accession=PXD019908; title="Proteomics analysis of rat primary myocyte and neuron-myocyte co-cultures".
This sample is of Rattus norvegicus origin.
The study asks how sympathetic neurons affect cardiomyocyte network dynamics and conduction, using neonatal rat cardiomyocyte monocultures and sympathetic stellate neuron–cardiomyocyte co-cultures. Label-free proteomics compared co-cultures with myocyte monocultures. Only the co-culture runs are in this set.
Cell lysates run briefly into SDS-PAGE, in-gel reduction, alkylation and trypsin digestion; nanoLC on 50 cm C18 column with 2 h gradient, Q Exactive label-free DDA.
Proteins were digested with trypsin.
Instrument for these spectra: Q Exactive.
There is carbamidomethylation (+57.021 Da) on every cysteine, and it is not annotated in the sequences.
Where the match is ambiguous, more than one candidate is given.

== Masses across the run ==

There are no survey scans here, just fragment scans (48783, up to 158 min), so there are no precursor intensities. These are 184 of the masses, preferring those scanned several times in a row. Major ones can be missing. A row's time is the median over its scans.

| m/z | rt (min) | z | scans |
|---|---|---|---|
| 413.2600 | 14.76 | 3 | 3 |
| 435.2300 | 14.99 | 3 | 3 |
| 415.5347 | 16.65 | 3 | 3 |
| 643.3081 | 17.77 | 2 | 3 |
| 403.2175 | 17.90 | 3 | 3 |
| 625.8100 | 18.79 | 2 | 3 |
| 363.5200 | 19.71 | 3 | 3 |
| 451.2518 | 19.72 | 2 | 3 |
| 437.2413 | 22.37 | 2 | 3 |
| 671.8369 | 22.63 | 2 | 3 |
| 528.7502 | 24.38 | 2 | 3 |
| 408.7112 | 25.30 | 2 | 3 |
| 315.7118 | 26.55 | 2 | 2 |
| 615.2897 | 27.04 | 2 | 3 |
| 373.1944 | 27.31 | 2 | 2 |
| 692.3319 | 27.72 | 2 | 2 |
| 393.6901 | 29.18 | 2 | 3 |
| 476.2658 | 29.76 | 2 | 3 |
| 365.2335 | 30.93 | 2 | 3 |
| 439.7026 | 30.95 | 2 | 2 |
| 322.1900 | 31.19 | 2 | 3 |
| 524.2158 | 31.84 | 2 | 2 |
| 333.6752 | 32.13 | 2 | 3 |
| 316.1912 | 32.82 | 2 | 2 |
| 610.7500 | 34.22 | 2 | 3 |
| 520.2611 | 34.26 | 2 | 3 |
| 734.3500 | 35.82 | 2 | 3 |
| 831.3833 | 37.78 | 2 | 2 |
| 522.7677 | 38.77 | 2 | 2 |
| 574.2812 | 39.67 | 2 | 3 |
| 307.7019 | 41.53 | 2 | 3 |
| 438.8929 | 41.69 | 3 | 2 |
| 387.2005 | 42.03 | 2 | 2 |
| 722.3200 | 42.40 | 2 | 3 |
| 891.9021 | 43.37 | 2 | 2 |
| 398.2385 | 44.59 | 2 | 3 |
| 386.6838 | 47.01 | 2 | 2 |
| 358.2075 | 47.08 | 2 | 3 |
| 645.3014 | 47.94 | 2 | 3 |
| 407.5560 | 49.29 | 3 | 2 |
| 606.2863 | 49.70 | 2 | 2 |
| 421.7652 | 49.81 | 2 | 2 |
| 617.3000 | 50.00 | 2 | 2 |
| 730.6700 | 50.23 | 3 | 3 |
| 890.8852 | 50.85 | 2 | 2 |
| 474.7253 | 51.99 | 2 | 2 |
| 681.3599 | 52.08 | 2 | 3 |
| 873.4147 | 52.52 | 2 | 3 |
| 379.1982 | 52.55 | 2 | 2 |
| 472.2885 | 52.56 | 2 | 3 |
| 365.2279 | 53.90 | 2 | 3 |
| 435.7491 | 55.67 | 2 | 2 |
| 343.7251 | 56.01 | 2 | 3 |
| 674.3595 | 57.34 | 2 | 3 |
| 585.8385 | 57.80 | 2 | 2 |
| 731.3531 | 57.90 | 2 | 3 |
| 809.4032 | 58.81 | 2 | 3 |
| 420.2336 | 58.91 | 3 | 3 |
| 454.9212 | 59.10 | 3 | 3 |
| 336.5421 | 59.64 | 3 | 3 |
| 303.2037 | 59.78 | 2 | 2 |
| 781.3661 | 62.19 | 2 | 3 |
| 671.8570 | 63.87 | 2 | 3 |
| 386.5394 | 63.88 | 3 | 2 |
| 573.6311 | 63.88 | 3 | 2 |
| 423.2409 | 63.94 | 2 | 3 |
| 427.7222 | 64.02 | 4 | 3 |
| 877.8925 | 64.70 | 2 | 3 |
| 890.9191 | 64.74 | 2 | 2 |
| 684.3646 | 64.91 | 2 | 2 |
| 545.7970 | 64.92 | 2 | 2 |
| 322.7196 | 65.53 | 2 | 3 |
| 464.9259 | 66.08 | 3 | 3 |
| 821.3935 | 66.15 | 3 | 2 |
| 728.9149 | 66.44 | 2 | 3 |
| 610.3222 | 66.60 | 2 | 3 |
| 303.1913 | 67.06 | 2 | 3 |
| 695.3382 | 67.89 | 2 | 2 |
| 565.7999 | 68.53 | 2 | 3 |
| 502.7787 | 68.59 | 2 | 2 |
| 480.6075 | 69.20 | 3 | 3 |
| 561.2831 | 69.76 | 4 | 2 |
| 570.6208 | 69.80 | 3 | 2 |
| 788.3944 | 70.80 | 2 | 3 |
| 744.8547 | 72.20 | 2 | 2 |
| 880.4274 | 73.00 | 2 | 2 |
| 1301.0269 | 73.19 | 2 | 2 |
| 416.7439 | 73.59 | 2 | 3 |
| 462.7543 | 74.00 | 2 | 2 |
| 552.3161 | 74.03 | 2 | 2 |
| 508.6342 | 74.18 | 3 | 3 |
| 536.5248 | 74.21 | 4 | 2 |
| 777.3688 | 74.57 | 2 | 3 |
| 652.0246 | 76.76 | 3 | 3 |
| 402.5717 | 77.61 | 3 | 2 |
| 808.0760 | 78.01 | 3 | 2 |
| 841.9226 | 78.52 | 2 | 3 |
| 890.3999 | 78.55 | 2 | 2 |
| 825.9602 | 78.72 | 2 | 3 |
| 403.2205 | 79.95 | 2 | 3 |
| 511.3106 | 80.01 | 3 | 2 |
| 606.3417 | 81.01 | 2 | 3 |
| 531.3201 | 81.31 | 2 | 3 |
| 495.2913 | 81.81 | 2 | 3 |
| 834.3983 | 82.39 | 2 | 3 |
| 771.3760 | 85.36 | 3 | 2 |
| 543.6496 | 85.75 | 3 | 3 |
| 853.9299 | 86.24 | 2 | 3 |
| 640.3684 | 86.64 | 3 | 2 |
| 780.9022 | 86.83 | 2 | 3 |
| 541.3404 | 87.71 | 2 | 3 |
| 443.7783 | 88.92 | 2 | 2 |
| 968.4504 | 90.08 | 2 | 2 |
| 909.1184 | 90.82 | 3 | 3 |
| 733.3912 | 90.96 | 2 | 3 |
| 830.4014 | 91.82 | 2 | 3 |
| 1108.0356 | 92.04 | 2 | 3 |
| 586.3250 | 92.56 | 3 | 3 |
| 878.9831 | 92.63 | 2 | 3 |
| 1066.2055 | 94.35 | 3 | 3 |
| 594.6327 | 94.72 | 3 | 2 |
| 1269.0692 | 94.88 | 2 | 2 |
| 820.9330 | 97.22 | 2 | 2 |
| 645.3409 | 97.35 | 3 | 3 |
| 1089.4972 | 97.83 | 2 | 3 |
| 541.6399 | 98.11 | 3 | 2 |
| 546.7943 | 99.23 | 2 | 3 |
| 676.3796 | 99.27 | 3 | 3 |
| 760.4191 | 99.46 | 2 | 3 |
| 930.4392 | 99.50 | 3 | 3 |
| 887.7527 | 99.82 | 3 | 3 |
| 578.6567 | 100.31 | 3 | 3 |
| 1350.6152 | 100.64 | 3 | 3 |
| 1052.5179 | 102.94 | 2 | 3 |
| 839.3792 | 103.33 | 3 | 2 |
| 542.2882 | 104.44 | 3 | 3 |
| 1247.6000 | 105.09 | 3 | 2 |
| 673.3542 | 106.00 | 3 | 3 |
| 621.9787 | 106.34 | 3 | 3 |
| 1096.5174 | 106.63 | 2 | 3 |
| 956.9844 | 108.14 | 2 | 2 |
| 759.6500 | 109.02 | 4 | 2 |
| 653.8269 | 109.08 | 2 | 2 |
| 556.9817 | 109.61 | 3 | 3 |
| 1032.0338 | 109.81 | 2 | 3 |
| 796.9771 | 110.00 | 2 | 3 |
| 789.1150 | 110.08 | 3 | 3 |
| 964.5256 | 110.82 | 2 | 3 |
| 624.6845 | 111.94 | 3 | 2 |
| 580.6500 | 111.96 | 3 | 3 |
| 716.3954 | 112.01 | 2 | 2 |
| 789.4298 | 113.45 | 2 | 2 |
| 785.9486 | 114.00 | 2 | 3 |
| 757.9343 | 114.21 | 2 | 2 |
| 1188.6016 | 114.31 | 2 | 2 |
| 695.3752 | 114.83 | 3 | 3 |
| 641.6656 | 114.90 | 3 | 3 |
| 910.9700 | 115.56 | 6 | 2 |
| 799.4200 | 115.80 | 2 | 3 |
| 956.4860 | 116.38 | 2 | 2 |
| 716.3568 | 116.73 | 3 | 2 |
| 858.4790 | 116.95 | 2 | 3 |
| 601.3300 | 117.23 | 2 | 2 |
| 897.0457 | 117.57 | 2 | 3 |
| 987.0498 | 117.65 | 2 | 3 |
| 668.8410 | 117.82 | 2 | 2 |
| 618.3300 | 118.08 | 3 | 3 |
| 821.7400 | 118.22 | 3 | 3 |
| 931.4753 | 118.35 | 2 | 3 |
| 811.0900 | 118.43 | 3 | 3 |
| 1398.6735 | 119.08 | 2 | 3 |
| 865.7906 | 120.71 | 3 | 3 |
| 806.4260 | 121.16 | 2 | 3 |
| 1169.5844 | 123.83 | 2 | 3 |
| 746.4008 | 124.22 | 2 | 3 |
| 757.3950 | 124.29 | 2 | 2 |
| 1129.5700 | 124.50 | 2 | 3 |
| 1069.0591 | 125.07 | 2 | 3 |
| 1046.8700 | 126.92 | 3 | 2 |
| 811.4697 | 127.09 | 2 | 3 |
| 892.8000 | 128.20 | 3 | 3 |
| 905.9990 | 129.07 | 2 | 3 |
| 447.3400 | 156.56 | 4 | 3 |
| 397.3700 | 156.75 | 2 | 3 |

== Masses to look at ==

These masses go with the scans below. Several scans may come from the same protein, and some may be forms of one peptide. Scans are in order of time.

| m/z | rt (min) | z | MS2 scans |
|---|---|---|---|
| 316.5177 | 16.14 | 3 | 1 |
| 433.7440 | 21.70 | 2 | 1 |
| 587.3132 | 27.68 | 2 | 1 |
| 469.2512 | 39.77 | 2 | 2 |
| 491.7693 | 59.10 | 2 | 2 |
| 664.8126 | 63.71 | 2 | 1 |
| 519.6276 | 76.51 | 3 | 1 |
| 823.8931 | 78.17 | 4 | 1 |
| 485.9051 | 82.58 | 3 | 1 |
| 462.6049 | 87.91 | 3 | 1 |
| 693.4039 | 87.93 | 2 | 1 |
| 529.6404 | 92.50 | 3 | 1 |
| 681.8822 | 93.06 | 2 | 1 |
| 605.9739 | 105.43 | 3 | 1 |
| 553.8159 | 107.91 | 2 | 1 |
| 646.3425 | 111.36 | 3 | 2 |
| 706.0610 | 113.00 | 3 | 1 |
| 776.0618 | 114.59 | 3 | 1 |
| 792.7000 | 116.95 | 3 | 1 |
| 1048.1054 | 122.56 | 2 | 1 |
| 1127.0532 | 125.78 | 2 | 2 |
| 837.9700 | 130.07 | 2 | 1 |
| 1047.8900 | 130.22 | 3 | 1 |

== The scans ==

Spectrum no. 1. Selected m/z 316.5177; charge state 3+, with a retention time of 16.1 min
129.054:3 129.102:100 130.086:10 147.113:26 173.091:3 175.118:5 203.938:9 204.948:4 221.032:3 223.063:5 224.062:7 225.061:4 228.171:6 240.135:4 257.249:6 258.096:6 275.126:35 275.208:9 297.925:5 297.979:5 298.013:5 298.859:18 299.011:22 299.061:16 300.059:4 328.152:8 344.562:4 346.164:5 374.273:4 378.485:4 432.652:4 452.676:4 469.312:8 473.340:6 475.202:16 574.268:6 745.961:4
Proposed peptide: HHAEVVKK, very strong, 99%
Labelled peaks: 129.102: y1-H2O, 130.086: y1-NH3, 147.113: y1, 275.126: b2, 275.208: y2, 328.152: b3-H2O, 346.164: b3, 374.273: y3, 473.340: y4, 475.202: b4, 574.268: b5

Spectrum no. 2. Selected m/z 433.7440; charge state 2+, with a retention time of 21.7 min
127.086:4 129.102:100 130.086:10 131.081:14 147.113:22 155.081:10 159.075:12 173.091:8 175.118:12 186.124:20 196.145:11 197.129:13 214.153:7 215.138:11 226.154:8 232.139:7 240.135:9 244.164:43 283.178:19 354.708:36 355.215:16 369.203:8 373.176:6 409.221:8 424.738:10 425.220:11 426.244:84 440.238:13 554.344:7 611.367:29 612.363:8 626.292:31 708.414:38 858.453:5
Proposed peptide: GTPGKPGPR, very strong, 99%
Labelled peaks: 131.081: a2, 159.075: b2, 175.118: y1, 354.708: y7(2+), 409.221: y4-NH3, 424.738: precursor-H2O(2+), 426.244: y4, 554.344: y5, 611.367: y6, 708.414: y7

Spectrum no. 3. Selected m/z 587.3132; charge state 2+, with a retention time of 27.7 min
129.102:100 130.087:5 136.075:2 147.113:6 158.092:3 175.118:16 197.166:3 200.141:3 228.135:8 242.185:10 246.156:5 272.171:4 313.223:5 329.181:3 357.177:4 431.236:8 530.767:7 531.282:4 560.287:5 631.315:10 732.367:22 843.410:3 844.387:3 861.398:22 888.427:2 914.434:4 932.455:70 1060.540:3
Proposed peptide: IKAETAEAANR, very strong, 99%
Labelled peaks: 158.092: y1-NH3, 175.118: y1, 200.141: int KA, 242.185: b2, 313.223: b3, 329.181: int KAE, 431.236: y4, 530.767: y10(2+), 560.287: y5, 631.315: y6, 732.367: y7, 843.410: y8-H2O, 844.387: y8-NH3, 861.398: y8, 914.434: y9-H2O, 932.455: y9, 1060.540: y10

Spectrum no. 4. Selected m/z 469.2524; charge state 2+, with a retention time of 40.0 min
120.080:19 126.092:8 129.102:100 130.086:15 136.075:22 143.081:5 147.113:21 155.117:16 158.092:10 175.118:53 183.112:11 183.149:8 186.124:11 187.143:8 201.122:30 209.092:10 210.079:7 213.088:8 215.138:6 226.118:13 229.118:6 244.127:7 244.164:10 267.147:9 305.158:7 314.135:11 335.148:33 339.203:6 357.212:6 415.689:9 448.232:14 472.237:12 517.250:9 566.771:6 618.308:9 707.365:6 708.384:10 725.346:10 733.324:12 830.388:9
Proposed peptide: no confident match

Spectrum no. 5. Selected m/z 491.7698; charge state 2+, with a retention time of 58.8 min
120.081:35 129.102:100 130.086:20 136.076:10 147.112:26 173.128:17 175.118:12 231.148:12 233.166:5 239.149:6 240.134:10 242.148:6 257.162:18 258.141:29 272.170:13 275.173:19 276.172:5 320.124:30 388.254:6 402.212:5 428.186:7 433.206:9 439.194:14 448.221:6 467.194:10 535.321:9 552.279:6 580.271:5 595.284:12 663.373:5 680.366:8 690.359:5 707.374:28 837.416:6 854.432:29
Proposed peptide: KFGDFIQK, very strong, 99%
Labelled peaks: 120.081: immonium F, 129.102: y1-H2O, 130.086: y1-NH3, 147.112: y1, 242.148: int IQ, 257.162: y2-H2O, 258.141: y2-NH3, 275.173: y2, 276.172: b2, 320.124: int FGD, 388.254: y3, 433.206: int GDFI, 448.221: b4, 467.194: int FGDF, 535.321: y4, 595.284: b5, 690.359: b6-H2O, 707.374: y6, 837.416: y7-NH3, 854.432: y7

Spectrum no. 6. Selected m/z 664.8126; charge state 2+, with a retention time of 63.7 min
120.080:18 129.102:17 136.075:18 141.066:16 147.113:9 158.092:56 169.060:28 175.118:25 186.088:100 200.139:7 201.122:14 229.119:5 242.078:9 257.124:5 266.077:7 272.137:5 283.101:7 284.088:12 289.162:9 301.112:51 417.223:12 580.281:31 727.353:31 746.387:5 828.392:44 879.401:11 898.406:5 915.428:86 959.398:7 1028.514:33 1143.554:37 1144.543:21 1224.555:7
Proposed peptide: NADLSTFYQNR, very strong, 99%
Labelled peaks: 120.080: immonium F, 136.075: immonium Y, 158.092: a2, 169.060: b2-NH3, 175.118: y1, 186.088: b2, 201.122: int LS, 229.119: int DL, 272.137: y2-NH3, 283.101: b3-H2O, 284.088: b3-NH3, 289.162: y2, 301.112: b3, 417.223: y3, 580.281: y4, 727.353: y5, 828.392: y6, 898.406: y7-NH3, 915.428: y7, 1028.514: y8, 1143.554: y9

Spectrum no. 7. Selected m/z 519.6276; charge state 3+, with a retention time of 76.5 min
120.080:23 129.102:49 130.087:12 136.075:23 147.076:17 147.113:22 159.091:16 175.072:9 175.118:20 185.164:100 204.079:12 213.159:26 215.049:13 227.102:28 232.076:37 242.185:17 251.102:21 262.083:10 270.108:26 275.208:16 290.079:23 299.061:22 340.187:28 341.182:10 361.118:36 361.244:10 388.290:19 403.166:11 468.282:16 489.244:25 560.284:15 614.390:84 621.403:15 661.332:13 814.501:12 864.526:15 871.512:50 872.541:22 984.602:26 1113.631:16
Proposed peptide: VIACELGSLPELKK, very strong, 99%
Labelled peaks: 129.102: y1-H2O, 130.087: y1-NH3, 147.113: y1, 185.164: a2, 213.159: b2, 275.208: y2, 340.187: int LPE, 361.118: int ACE, 388.290: y3, 403.166: int CEL, 468.282: int PELK, 614.390: y5, 814.501: y7, 871.512: y8, 984.602: y9, 1113.631: y10

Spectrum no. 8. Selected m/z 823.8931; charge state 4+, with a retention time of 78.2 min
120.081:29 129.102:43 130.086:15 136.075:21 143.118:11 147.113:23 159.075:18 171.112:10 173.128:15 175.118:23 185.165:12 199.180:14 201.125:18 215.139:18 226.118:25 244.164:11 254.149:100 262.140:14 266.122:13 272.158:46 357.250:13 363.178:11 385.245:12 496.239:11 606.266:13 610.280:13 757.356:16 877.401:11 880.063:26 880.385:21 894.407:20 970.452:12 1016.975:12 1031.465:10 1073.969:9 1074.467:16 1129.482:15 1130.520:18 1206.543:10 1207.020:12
Proposed peptide: ASLLTGLPQHQNGMYGLHQDVHHFNSFDK isolated at M+1, strong, 90%
Labelled peaks: 120.081: immonium F, 129.102: y1-H2O, 130.086: y1-NH3, 136.075: immonium Y, 143.118: int GL-CO, 147.113: y1, 159.075: b2, 171.112: int GL, 215.139: int LT, 226.118: int PQ, 244.164: a3, 254.149: b3-H2O, 262.140: y2, 266.122: int QH, 272.158: b3, 357.250: a4, 363.178: int PQH, 385.245: b4, 496.239: y4, 610.280: y5, 757.356: y6, 894.407: y7, 1031.465: y8, 1130.520: y9

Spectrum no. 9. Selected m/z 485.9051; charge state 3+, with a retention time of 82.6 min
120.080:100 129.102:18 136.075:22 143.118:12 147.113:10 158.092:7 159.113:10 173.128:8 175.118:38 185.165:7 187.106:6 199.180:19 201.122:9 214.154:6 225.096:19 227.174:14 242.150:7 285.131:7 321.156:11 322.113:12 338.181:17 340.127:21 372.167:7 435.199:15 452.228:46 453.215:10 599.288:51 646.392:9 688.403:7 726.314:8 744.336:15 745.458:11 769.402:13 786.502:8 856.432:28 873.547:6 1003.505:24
Proposed peptide: LDSHFSGLFNYR, very strong, 99%
Labelled peaks: 120.080: immonium F, 136.075: immonium Y, 158.092: y1-NH3, 175.118: y1, 201.122: a2, 321.156: y2-NH3, 322.113: int DSH-H2O, 338.181: y2, 340.127: int DSH, 372.167: int SHF, 435.199: b4-H2O, 452.228: y3, 453.215: b4, 599.288: y4, 726.314: b7-H2O, 744.336: b7, 769.402: y6, 856.432: y7, 1003.505: y8

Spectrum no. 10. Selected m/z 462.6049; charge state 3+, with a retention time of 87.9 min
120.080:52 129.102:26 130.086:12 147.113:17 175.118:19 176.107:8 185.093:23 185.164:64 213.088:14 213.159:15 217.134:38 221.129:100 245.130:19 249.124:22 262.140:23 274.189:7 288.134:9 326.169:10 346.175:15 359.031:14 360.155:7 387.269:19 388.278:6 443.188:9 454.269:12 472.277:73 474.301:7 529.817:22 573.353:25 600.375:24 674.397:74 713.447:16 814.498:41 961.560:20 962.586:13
Proposed peptide: VLDPFTIKPLDK, very strong, 99%
Labelled peaks: 120.080: immonium F, 129.102: y1-H2O, 130.086: y1-NH3, 147.113: y1, 185.093: int DP-CO, 185.164: a2, 213.088: int DP, 213.159: b2, 217.134: int PF-CO, 221.129: int FT-CO, 245.130: int PF, 249.124: int FT, 262.140: y2, 326.169: int LDP, 346.175: int PFT, 360.155: int DPF, 454.269: y4-H2O, 472.277: y4, 529.817: y9(2+), 600.375: y5, 713.447: y6, 814.498: y7, 961.560: y8

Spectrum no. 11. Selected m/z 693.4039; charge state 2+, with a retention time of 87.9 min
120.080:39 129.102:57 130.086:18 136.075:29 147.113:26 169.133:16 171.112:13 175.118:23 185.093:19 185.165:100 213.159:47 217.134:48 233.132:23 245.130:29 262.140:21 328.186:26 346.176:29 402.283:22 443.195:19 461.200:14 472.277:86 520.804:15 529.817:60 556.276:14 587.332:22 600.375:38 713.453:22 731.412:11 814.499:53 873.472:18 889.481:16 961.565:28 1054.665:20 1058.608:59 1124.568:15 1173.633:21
Same neutral mass as scan 10, at another charge and at about the same time. Shared peaks include that scan's y1, y2, y4, y5, y6, y7, y8 and y9(2+).
Proposed peptide: VLDPFTIKPLDK, very strong, 99%
Labelled peaks: 120.080: immonium F, 129.102: y1-H2O, 130.086: y1-NH3, 147.113: y1, 185.165: a2, 213.159: b2, 217.134: int PF-CO, 245.130: int PF, 262.140: y2, 328.186: b3, 346.176: int PFT, 461.200: int DPFT, 472.277: y4, 520.804: y9-H2O(2+), 529.817: y9(2+), 587.332: y10(2+), 600.375: y5, 713.453: y6, 814.499: y7, 961.565: y8, 1058.608: y9, 1173.633: y10

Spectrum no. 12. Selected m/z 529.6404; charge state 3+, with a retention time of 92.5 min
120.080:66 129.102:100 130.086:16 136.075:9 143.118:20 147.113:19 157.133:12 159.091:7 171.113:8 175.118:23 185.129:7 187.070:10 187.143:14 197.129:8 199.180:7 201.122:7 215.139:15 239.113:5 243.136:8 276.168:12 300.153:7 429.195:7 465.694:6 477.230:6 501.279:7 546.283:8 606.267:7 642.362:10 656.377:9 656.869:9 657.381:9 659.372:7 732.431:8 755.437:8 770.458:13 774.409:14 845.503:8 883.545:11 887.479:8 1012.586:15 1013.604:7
Proposed peptide: FKDALELLRPWAK, very strong, 99%
Labelled peaks: 120.080: immonium F, 129.102: y1-H2O, 130.086: y1-NH3, 147.113: y1, 159.091: immonium W, 201.122: y2-NH3, 276.168: b2, 300.153: int DAL, 429.195: int DALE, 501.279: y4, 656.377: y11(2+), 657.381: y5, 770.458: y6, 883.545: y7, 1012.586: y8

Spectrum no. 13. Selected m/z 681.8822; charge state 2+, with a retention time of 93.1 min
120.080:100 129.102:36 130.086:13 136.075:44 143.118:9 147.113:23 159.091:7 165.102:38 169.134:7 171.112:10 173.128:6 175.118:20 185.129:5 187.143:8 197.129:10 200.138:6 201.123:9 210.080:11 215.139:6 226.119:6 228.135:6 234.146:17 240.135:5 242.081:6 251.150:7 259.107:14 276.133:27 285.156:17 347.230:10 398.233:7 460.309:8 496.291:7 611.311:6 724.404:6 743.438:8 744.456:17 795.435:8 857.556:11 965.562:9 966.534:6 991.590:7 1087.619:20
Proposed peptide: FQTELGNLLISK, very strong, 99%
Labelled peaks: 120.080: immonium F, 129.102: y1-H2O, 130.086: y1-NH3, 143.118: int LG-CO, 147.113: y1, 171.112: int LG, 173.128: int IS-CO, 200.138: int NL-CO, 201.123: int IS, 228.135: int NL, 234.146: y2, 259.107: b2-NH3, 276.133: b2, 285.156: int LGN, 347.230: y3, 460.309: y4, 744.456: y7, 857.556: y8, 1087.619: y10

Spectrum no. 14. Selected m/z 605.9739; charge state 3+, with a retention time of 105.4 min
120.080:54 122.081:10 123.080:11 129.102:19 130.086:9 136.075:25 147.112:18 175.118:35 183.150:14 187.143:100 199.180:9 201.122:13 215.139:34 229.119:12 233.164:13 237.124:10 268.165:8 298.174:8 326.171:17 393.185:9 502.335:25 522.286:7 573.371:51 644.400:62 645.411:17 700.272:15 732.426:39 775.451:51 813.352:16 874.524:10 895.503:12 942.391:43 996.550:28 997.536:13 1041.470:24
Proposed peptide: LDSHSCLEVMAATLLR, very strong, 99%
Labelled peaks: 175.118: y1, 187.143: int TL-CO, 201.122: a2, 215.139: int TL, 229.119: b2, 502.335: y4, 573.371: y5, 644.400: y6, 700.272: b6, 775.451: y7, 813.352: b7, 874.524: y8, 942.391: b8, 1041.470: b9

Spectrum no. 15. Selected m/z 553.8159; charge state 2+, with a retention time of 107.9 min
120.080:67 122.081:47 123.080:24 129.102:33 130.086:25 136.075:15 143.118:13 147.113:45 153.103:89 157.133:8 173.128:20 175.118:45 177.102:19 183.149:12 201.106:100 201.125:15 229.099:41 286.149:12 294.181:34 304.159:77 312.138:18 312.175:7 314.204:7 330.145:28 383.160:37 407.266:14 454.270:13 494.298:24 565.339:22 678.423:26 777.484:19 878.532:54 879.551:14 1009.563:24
Proposed peptide: PMTVLASLFK, very strong, 99%
Labelled peaks: 120.080: immonium F, 129.102: y1-H2O, 130.086: y1-NH3, 147.113: y1, 173.128: int TV-CO, 201.106: a2, 201.125: int TV, 229.099: b2, 294.181: y2, 312.138: b3-H2O, 314.204: int TVL, 330.145: b3, 407.266: y3, 494.298: y4, 565.339: y5, 678.423: y6, 777.484: y7, 878.532: y8, 1009.563: y9

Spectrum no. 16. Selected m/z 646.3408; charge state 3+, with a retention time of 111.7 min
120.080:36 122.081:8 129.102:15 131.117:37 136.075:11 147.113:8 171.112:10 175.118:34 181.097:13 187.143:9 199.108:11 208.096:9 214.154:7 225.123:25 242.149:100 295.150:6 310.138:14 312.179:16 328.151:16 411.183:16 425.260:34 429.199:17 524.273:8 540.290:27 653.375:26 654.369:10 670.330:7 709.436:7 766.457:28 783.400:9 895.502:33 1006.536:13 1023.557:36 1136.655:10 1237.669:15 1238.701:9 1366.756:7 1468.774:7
Proposed peptide: IQMPTETLQELLDLHR, very strong, 99%
Labelled peaks: 171.112: int PT-CO, 175.118: y1, 181.097: int PT-H2O, 199.108: int PT, 214.154: a2, 225.123: b2-NH3, 242.149: b2, 295.150: y2-NH3, 310.138: int PTE-H2O, 312.179: y2, 328.151: int PTE, 425.260: y3, 429.199: int PTET, 540.290: y4, 653.375: y5, 766.457: y6, 895.502: y7, 1006.536: y8-NH3, 1023.557: y8, 1136.655: y9, 1237.669: y10, 1366.756: y11

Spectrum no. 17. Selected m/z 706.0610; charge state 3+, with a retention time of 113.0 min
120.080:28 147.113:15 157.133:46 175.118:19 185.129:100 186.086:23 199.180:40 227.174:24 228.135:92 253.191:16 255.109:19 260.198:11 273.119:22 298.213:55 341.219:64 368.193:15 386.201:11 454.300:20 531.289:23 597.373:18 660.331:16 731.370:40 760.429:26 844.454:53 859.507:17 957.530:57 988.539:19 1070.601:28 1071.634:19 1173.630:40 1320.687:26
Proposed peptide: LALIGQSLFGQEVYSHLLK, very strong, 99%
Labelled peaks: 120.080: immonium F, 147.113: y1, 157.133: a2, 185.129: b2, 186.086: int GQ, 199.180: int LI-CO, 227.174: int LI, 255.109: int GQS-H2O, 260.198: y2, 273.119: int GQS, 298.213: b3, 386.201: int IGQS, 597.373: y5, 760.429: y6, 844.454: y15-H2O(2+), 859.507: y7, 957.530: y17-H2O(2+), 988.539: y8, 1173.630: y10, 1320.687: y11

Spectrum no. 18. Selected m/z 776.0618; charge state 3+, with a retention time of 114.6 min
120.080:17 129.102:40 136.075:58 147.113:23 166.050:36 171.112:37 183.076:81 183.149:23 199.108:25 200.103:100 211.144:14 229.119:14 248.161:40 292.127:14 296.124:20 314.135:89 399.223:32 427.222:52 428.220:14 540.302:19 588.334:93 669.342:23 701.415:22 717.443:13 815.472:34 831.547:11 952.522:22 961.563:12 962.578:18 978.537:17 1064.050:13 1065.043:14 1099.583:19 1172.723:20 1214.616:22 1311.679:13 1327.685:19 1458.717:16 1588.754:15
Proposed peptide: AQPTDLLEMLDFHNLPSGVTK, very strong, 99%
Labelled peaks: 120.080: immonium F, 129.102: y1-H2O, 147.113: y1, 171.112: int PT-CO, 183.076: b2-NH3, 183.149: int LP-CO, 199.108: int PT, 200.103: b2, 211.144: int LP, 229.119: int DL, 248.161: y2, 296.124: int PTD-H2O, 314.135: int PTD, 399.223: y8-H2O(2+), 427.222: int PTDL, 540.302: int PTDLL, 588.334: y6, 669.342: int PTDLLE, 701.415: y7, 815.472: y8, 952.522: y9, 1064.050: y19(2+), 1099.583: y10, 1214.616: y11, 1327.685: y12, 1458.717: y13

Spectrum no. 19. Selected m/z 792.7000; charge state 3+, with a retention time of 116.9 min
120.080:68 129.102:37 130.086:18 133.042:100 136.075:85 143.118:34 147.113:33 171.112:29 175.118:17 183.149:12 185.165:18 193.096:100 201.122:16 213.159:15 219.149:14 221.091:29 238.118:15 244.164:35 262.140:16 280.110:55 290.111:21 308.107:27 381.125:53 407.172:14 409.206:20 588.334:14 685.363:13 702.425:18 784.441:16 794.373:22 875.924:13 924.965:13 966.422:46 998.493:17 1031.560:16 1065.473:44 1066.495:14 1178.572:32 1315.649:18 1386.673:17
Proposed peptide: GYCFVSYLAHLVGDQEQFDK, very strong, 99%
Labelled peaks: 120.080: immonium F, 129.102: y1-H2O, 130.086: y1-NH3, 133.042: immonium C(cam), 136.075: immonium Y, 147.113: y1, 185.165: int LV-CO, 193.096: a2, 213.159: int LV, 221.091: b2, 262.140: y2, 280.110: int CF-CO, 308.107: int CF, 381.125: b3, 409.206: y3, 794.373: y6, 924.965: y16(2+), 966.422: y8, 998.493: y17(2+), 1065.473: y9, 1178.572: y10, 1315.649: y11, 1386.673: y12

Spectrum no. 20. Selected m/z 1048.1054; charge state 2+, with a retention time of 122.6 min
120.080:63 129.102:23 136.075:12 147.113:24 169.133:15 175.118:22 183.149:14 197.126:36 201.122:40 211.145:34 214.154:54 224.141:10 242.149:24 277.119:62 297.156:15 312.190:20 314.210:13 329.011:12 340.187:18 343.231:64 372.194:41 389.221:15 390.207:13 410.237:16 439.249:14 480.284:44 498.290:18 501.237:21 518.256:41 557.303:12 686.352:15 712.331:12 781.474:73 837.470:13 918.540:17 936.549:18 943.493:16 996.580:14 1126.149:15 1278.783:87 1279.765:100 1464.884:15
Proposed peptide: QLFEISVPLTSVPELVPVK, strong, 90%
Labelled peaks: 120.080: immonium F, 129.102: y1-H2O, 147.113: y1, 169.133: int VP-CO, 183.149: int PL-CO, 197.126: int VP, 201.122: int IS, 211.145: int PL, 214.154: a2, 224.141: b2-H2O, 242.149: b2, 277.119: int FE, 312.190: int PLT, 340.187: int PEL, 343.231: y3, 372.194: b3-NH3, 389.221: b3, 498.290: int PLTSV, 501.237: b4-NH3, 518.256: b4, 781.474: y7, 918.540: y17-H2O(2+), 1278.783: y12, 1464.884: y14

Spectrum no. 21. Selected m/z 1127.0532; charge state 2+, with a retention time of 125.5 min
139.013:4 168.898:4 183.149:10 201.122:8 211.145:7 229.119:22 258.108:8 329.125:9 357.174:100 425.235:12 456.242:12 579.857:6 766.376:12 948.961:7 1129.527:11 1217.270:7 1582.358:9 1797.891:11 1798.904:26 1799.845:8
Proposed peptide: VEQVPIVDIMFTDFGEASQK, strong, 90%
Labelled peaks: 183.149: int PI-CO, 201.122: a2, 211.145: int PI, 229.119: b2, 258.108: int EQ, 357.174: b3, 456.242: b4, 766.376: y7, 948.961: y17(2+), 1129.527: y10, 1797.891: y16

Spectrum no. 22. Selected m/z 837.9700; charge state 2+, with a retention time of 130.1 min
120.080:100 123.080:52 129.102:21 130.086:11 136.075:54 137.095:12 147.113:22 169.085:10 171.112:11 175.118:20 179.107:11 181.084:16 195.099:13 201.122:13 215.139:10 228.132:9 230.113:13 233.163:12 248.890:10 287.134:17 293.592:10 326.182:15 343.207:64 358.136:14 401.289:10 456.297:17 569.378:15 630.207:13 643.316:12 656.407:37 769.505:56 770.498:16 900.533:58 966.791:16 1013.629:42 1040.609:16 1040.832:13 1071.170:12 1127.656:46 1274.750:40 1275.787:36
Proposed peptide: LGTGAFNLMLSLLPAR isolated at M+1, very strong, 99%
Labelled peaks: 120.080: immonium F, 171.112: b2, 175.118: y1, 201.122: int LS, 228.132: int NL, 230.113: int TGA, 287.134: int GTGA, 326.182: y3-NH3, 343.207: y3, 456.297: y4, 569.378: y5, 643.316: b7-H2O, 656.407: y6, 769.505: y7, 900.533: y8, 1013.629: y9, 1127.656: y10, 1274.750: y11

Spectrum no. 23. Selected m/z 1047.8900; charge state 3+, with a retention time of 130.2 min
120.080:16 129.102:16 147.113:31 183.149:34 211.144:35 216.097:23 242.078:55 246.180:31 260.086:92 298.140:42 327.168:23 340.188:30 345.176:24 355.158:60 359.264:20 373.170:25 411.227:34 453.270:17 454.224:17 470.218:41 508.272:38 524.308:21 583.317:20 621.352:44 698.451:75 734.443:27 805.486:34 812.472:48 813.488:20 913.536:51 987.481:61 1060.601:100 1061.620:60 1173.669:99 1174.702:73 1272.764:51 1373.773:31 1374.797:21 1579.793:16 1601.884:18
Proposed peptide: no reliable match

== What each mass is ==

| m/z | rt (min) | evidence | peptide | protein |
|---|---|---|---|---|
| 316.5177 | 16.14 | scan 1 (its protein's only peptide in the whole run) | HHAEVVKK | Mrpl21 (rests on one peptide) |
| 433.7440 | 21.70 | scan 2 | GTPGKPGPR | Col5a1 |
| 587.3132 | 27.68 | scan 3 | IKAETAEAANR | Gbp2 |
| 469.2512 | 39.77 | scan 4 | unknown | - |
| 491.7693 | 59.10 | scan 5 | KFGDFIQK | Aldh1l2 |
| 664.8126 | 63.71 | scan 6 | NADLSTFYQNR | Tomm70 |
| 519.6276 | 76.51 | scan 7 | VIACELGSLPELKK | Lars1 |
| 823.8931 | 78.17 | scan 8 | ASLLTGLPQHQNGMYGLHQDVHHFNSFDK isolated at M+1 | - |
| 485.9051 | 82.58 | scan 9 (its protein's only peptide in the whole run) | LDSHFSGLFNYR | Trim47 (rests on one peptide) |
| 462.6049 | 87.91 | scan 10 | VLDPFTIKPLDK | Tkt |
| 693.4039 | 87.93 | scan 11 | VLDPFTIKPLDK | Tkt |
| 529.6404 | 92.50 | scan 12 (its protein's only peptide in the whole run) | FKDALELLRPWAK | Ttc39b (rests on one peptide) |
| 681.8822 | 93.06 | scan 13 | FQTELGNLLISK | Gbp2 |
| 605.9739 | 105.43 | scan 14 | LDSHSCLEVMAATLLR | Rnpep |
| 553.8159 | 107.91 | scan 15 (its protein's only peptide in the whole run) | PMTVLASLFK | Trnt1 (rests on one peptide) |
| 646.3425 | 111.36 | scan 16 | IQMPTETLQELLDLHR | Gbp2 |
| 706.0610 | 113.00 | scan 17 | LALIGQSLFGQEVYSHLLK | Aldh1l2 |
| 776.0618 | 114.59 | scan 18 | AQPTDLLEMLDFHNLPSGVTK | Col5a1 |
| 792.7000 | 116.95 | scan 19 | GYCFVSYLAHLVGDQEQFDK | Rnpep |
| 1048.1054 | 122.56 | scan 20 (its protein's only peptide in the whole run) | QLFEISVPLTSVPELVPVK | Vegfd (rests on one peptide) |
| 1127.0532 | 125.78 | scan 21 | VEQVPIVDIMFTDFGEASQK | Col5a1 |
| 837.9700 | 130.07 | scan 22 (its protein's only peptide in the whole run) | LGTGAFNLMLSLLPAR isolated at M+1 | Ttc39b (rests on one peptide) |
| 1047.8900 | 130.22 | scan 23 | unknown | - |

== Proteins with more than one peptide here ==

- Scans 2, 18 and 21: 3 peptides of Collagen alpha-1(V) chain (Col5a1, Q9JI03). These scans cover residues 37-57, 903-911 and 1809-1828 of its 1840 residues.
- Scans 3, 13 and 16: 3 peptides of Guanylate-binding protein 2 (Gbp2, Q63663). These scans cover residues 341-356, 378-389 and 492-502 of its 589 residues.
- Scans 5 and 17: 2 peptides of 10-formyltetrahydrofolate dehydrogenase (Aldh1l2, A0A8I5ZRH3). These scans cover residues 25-43 and 404-411 of its 923 residues.
- Scans 12 and 22: 2 peptides of Tetratricopeptide repeat protein 39B (Ttc39b, D3ZC96). These scans cover residues 86-98 and 238-253 of its 617 residues.
- Scans 14 and 19: 2 peptides of Aminopeptidase B (Rnpep, O09175). These scans cover residues 80-95 and 417-436 of its 650 residues.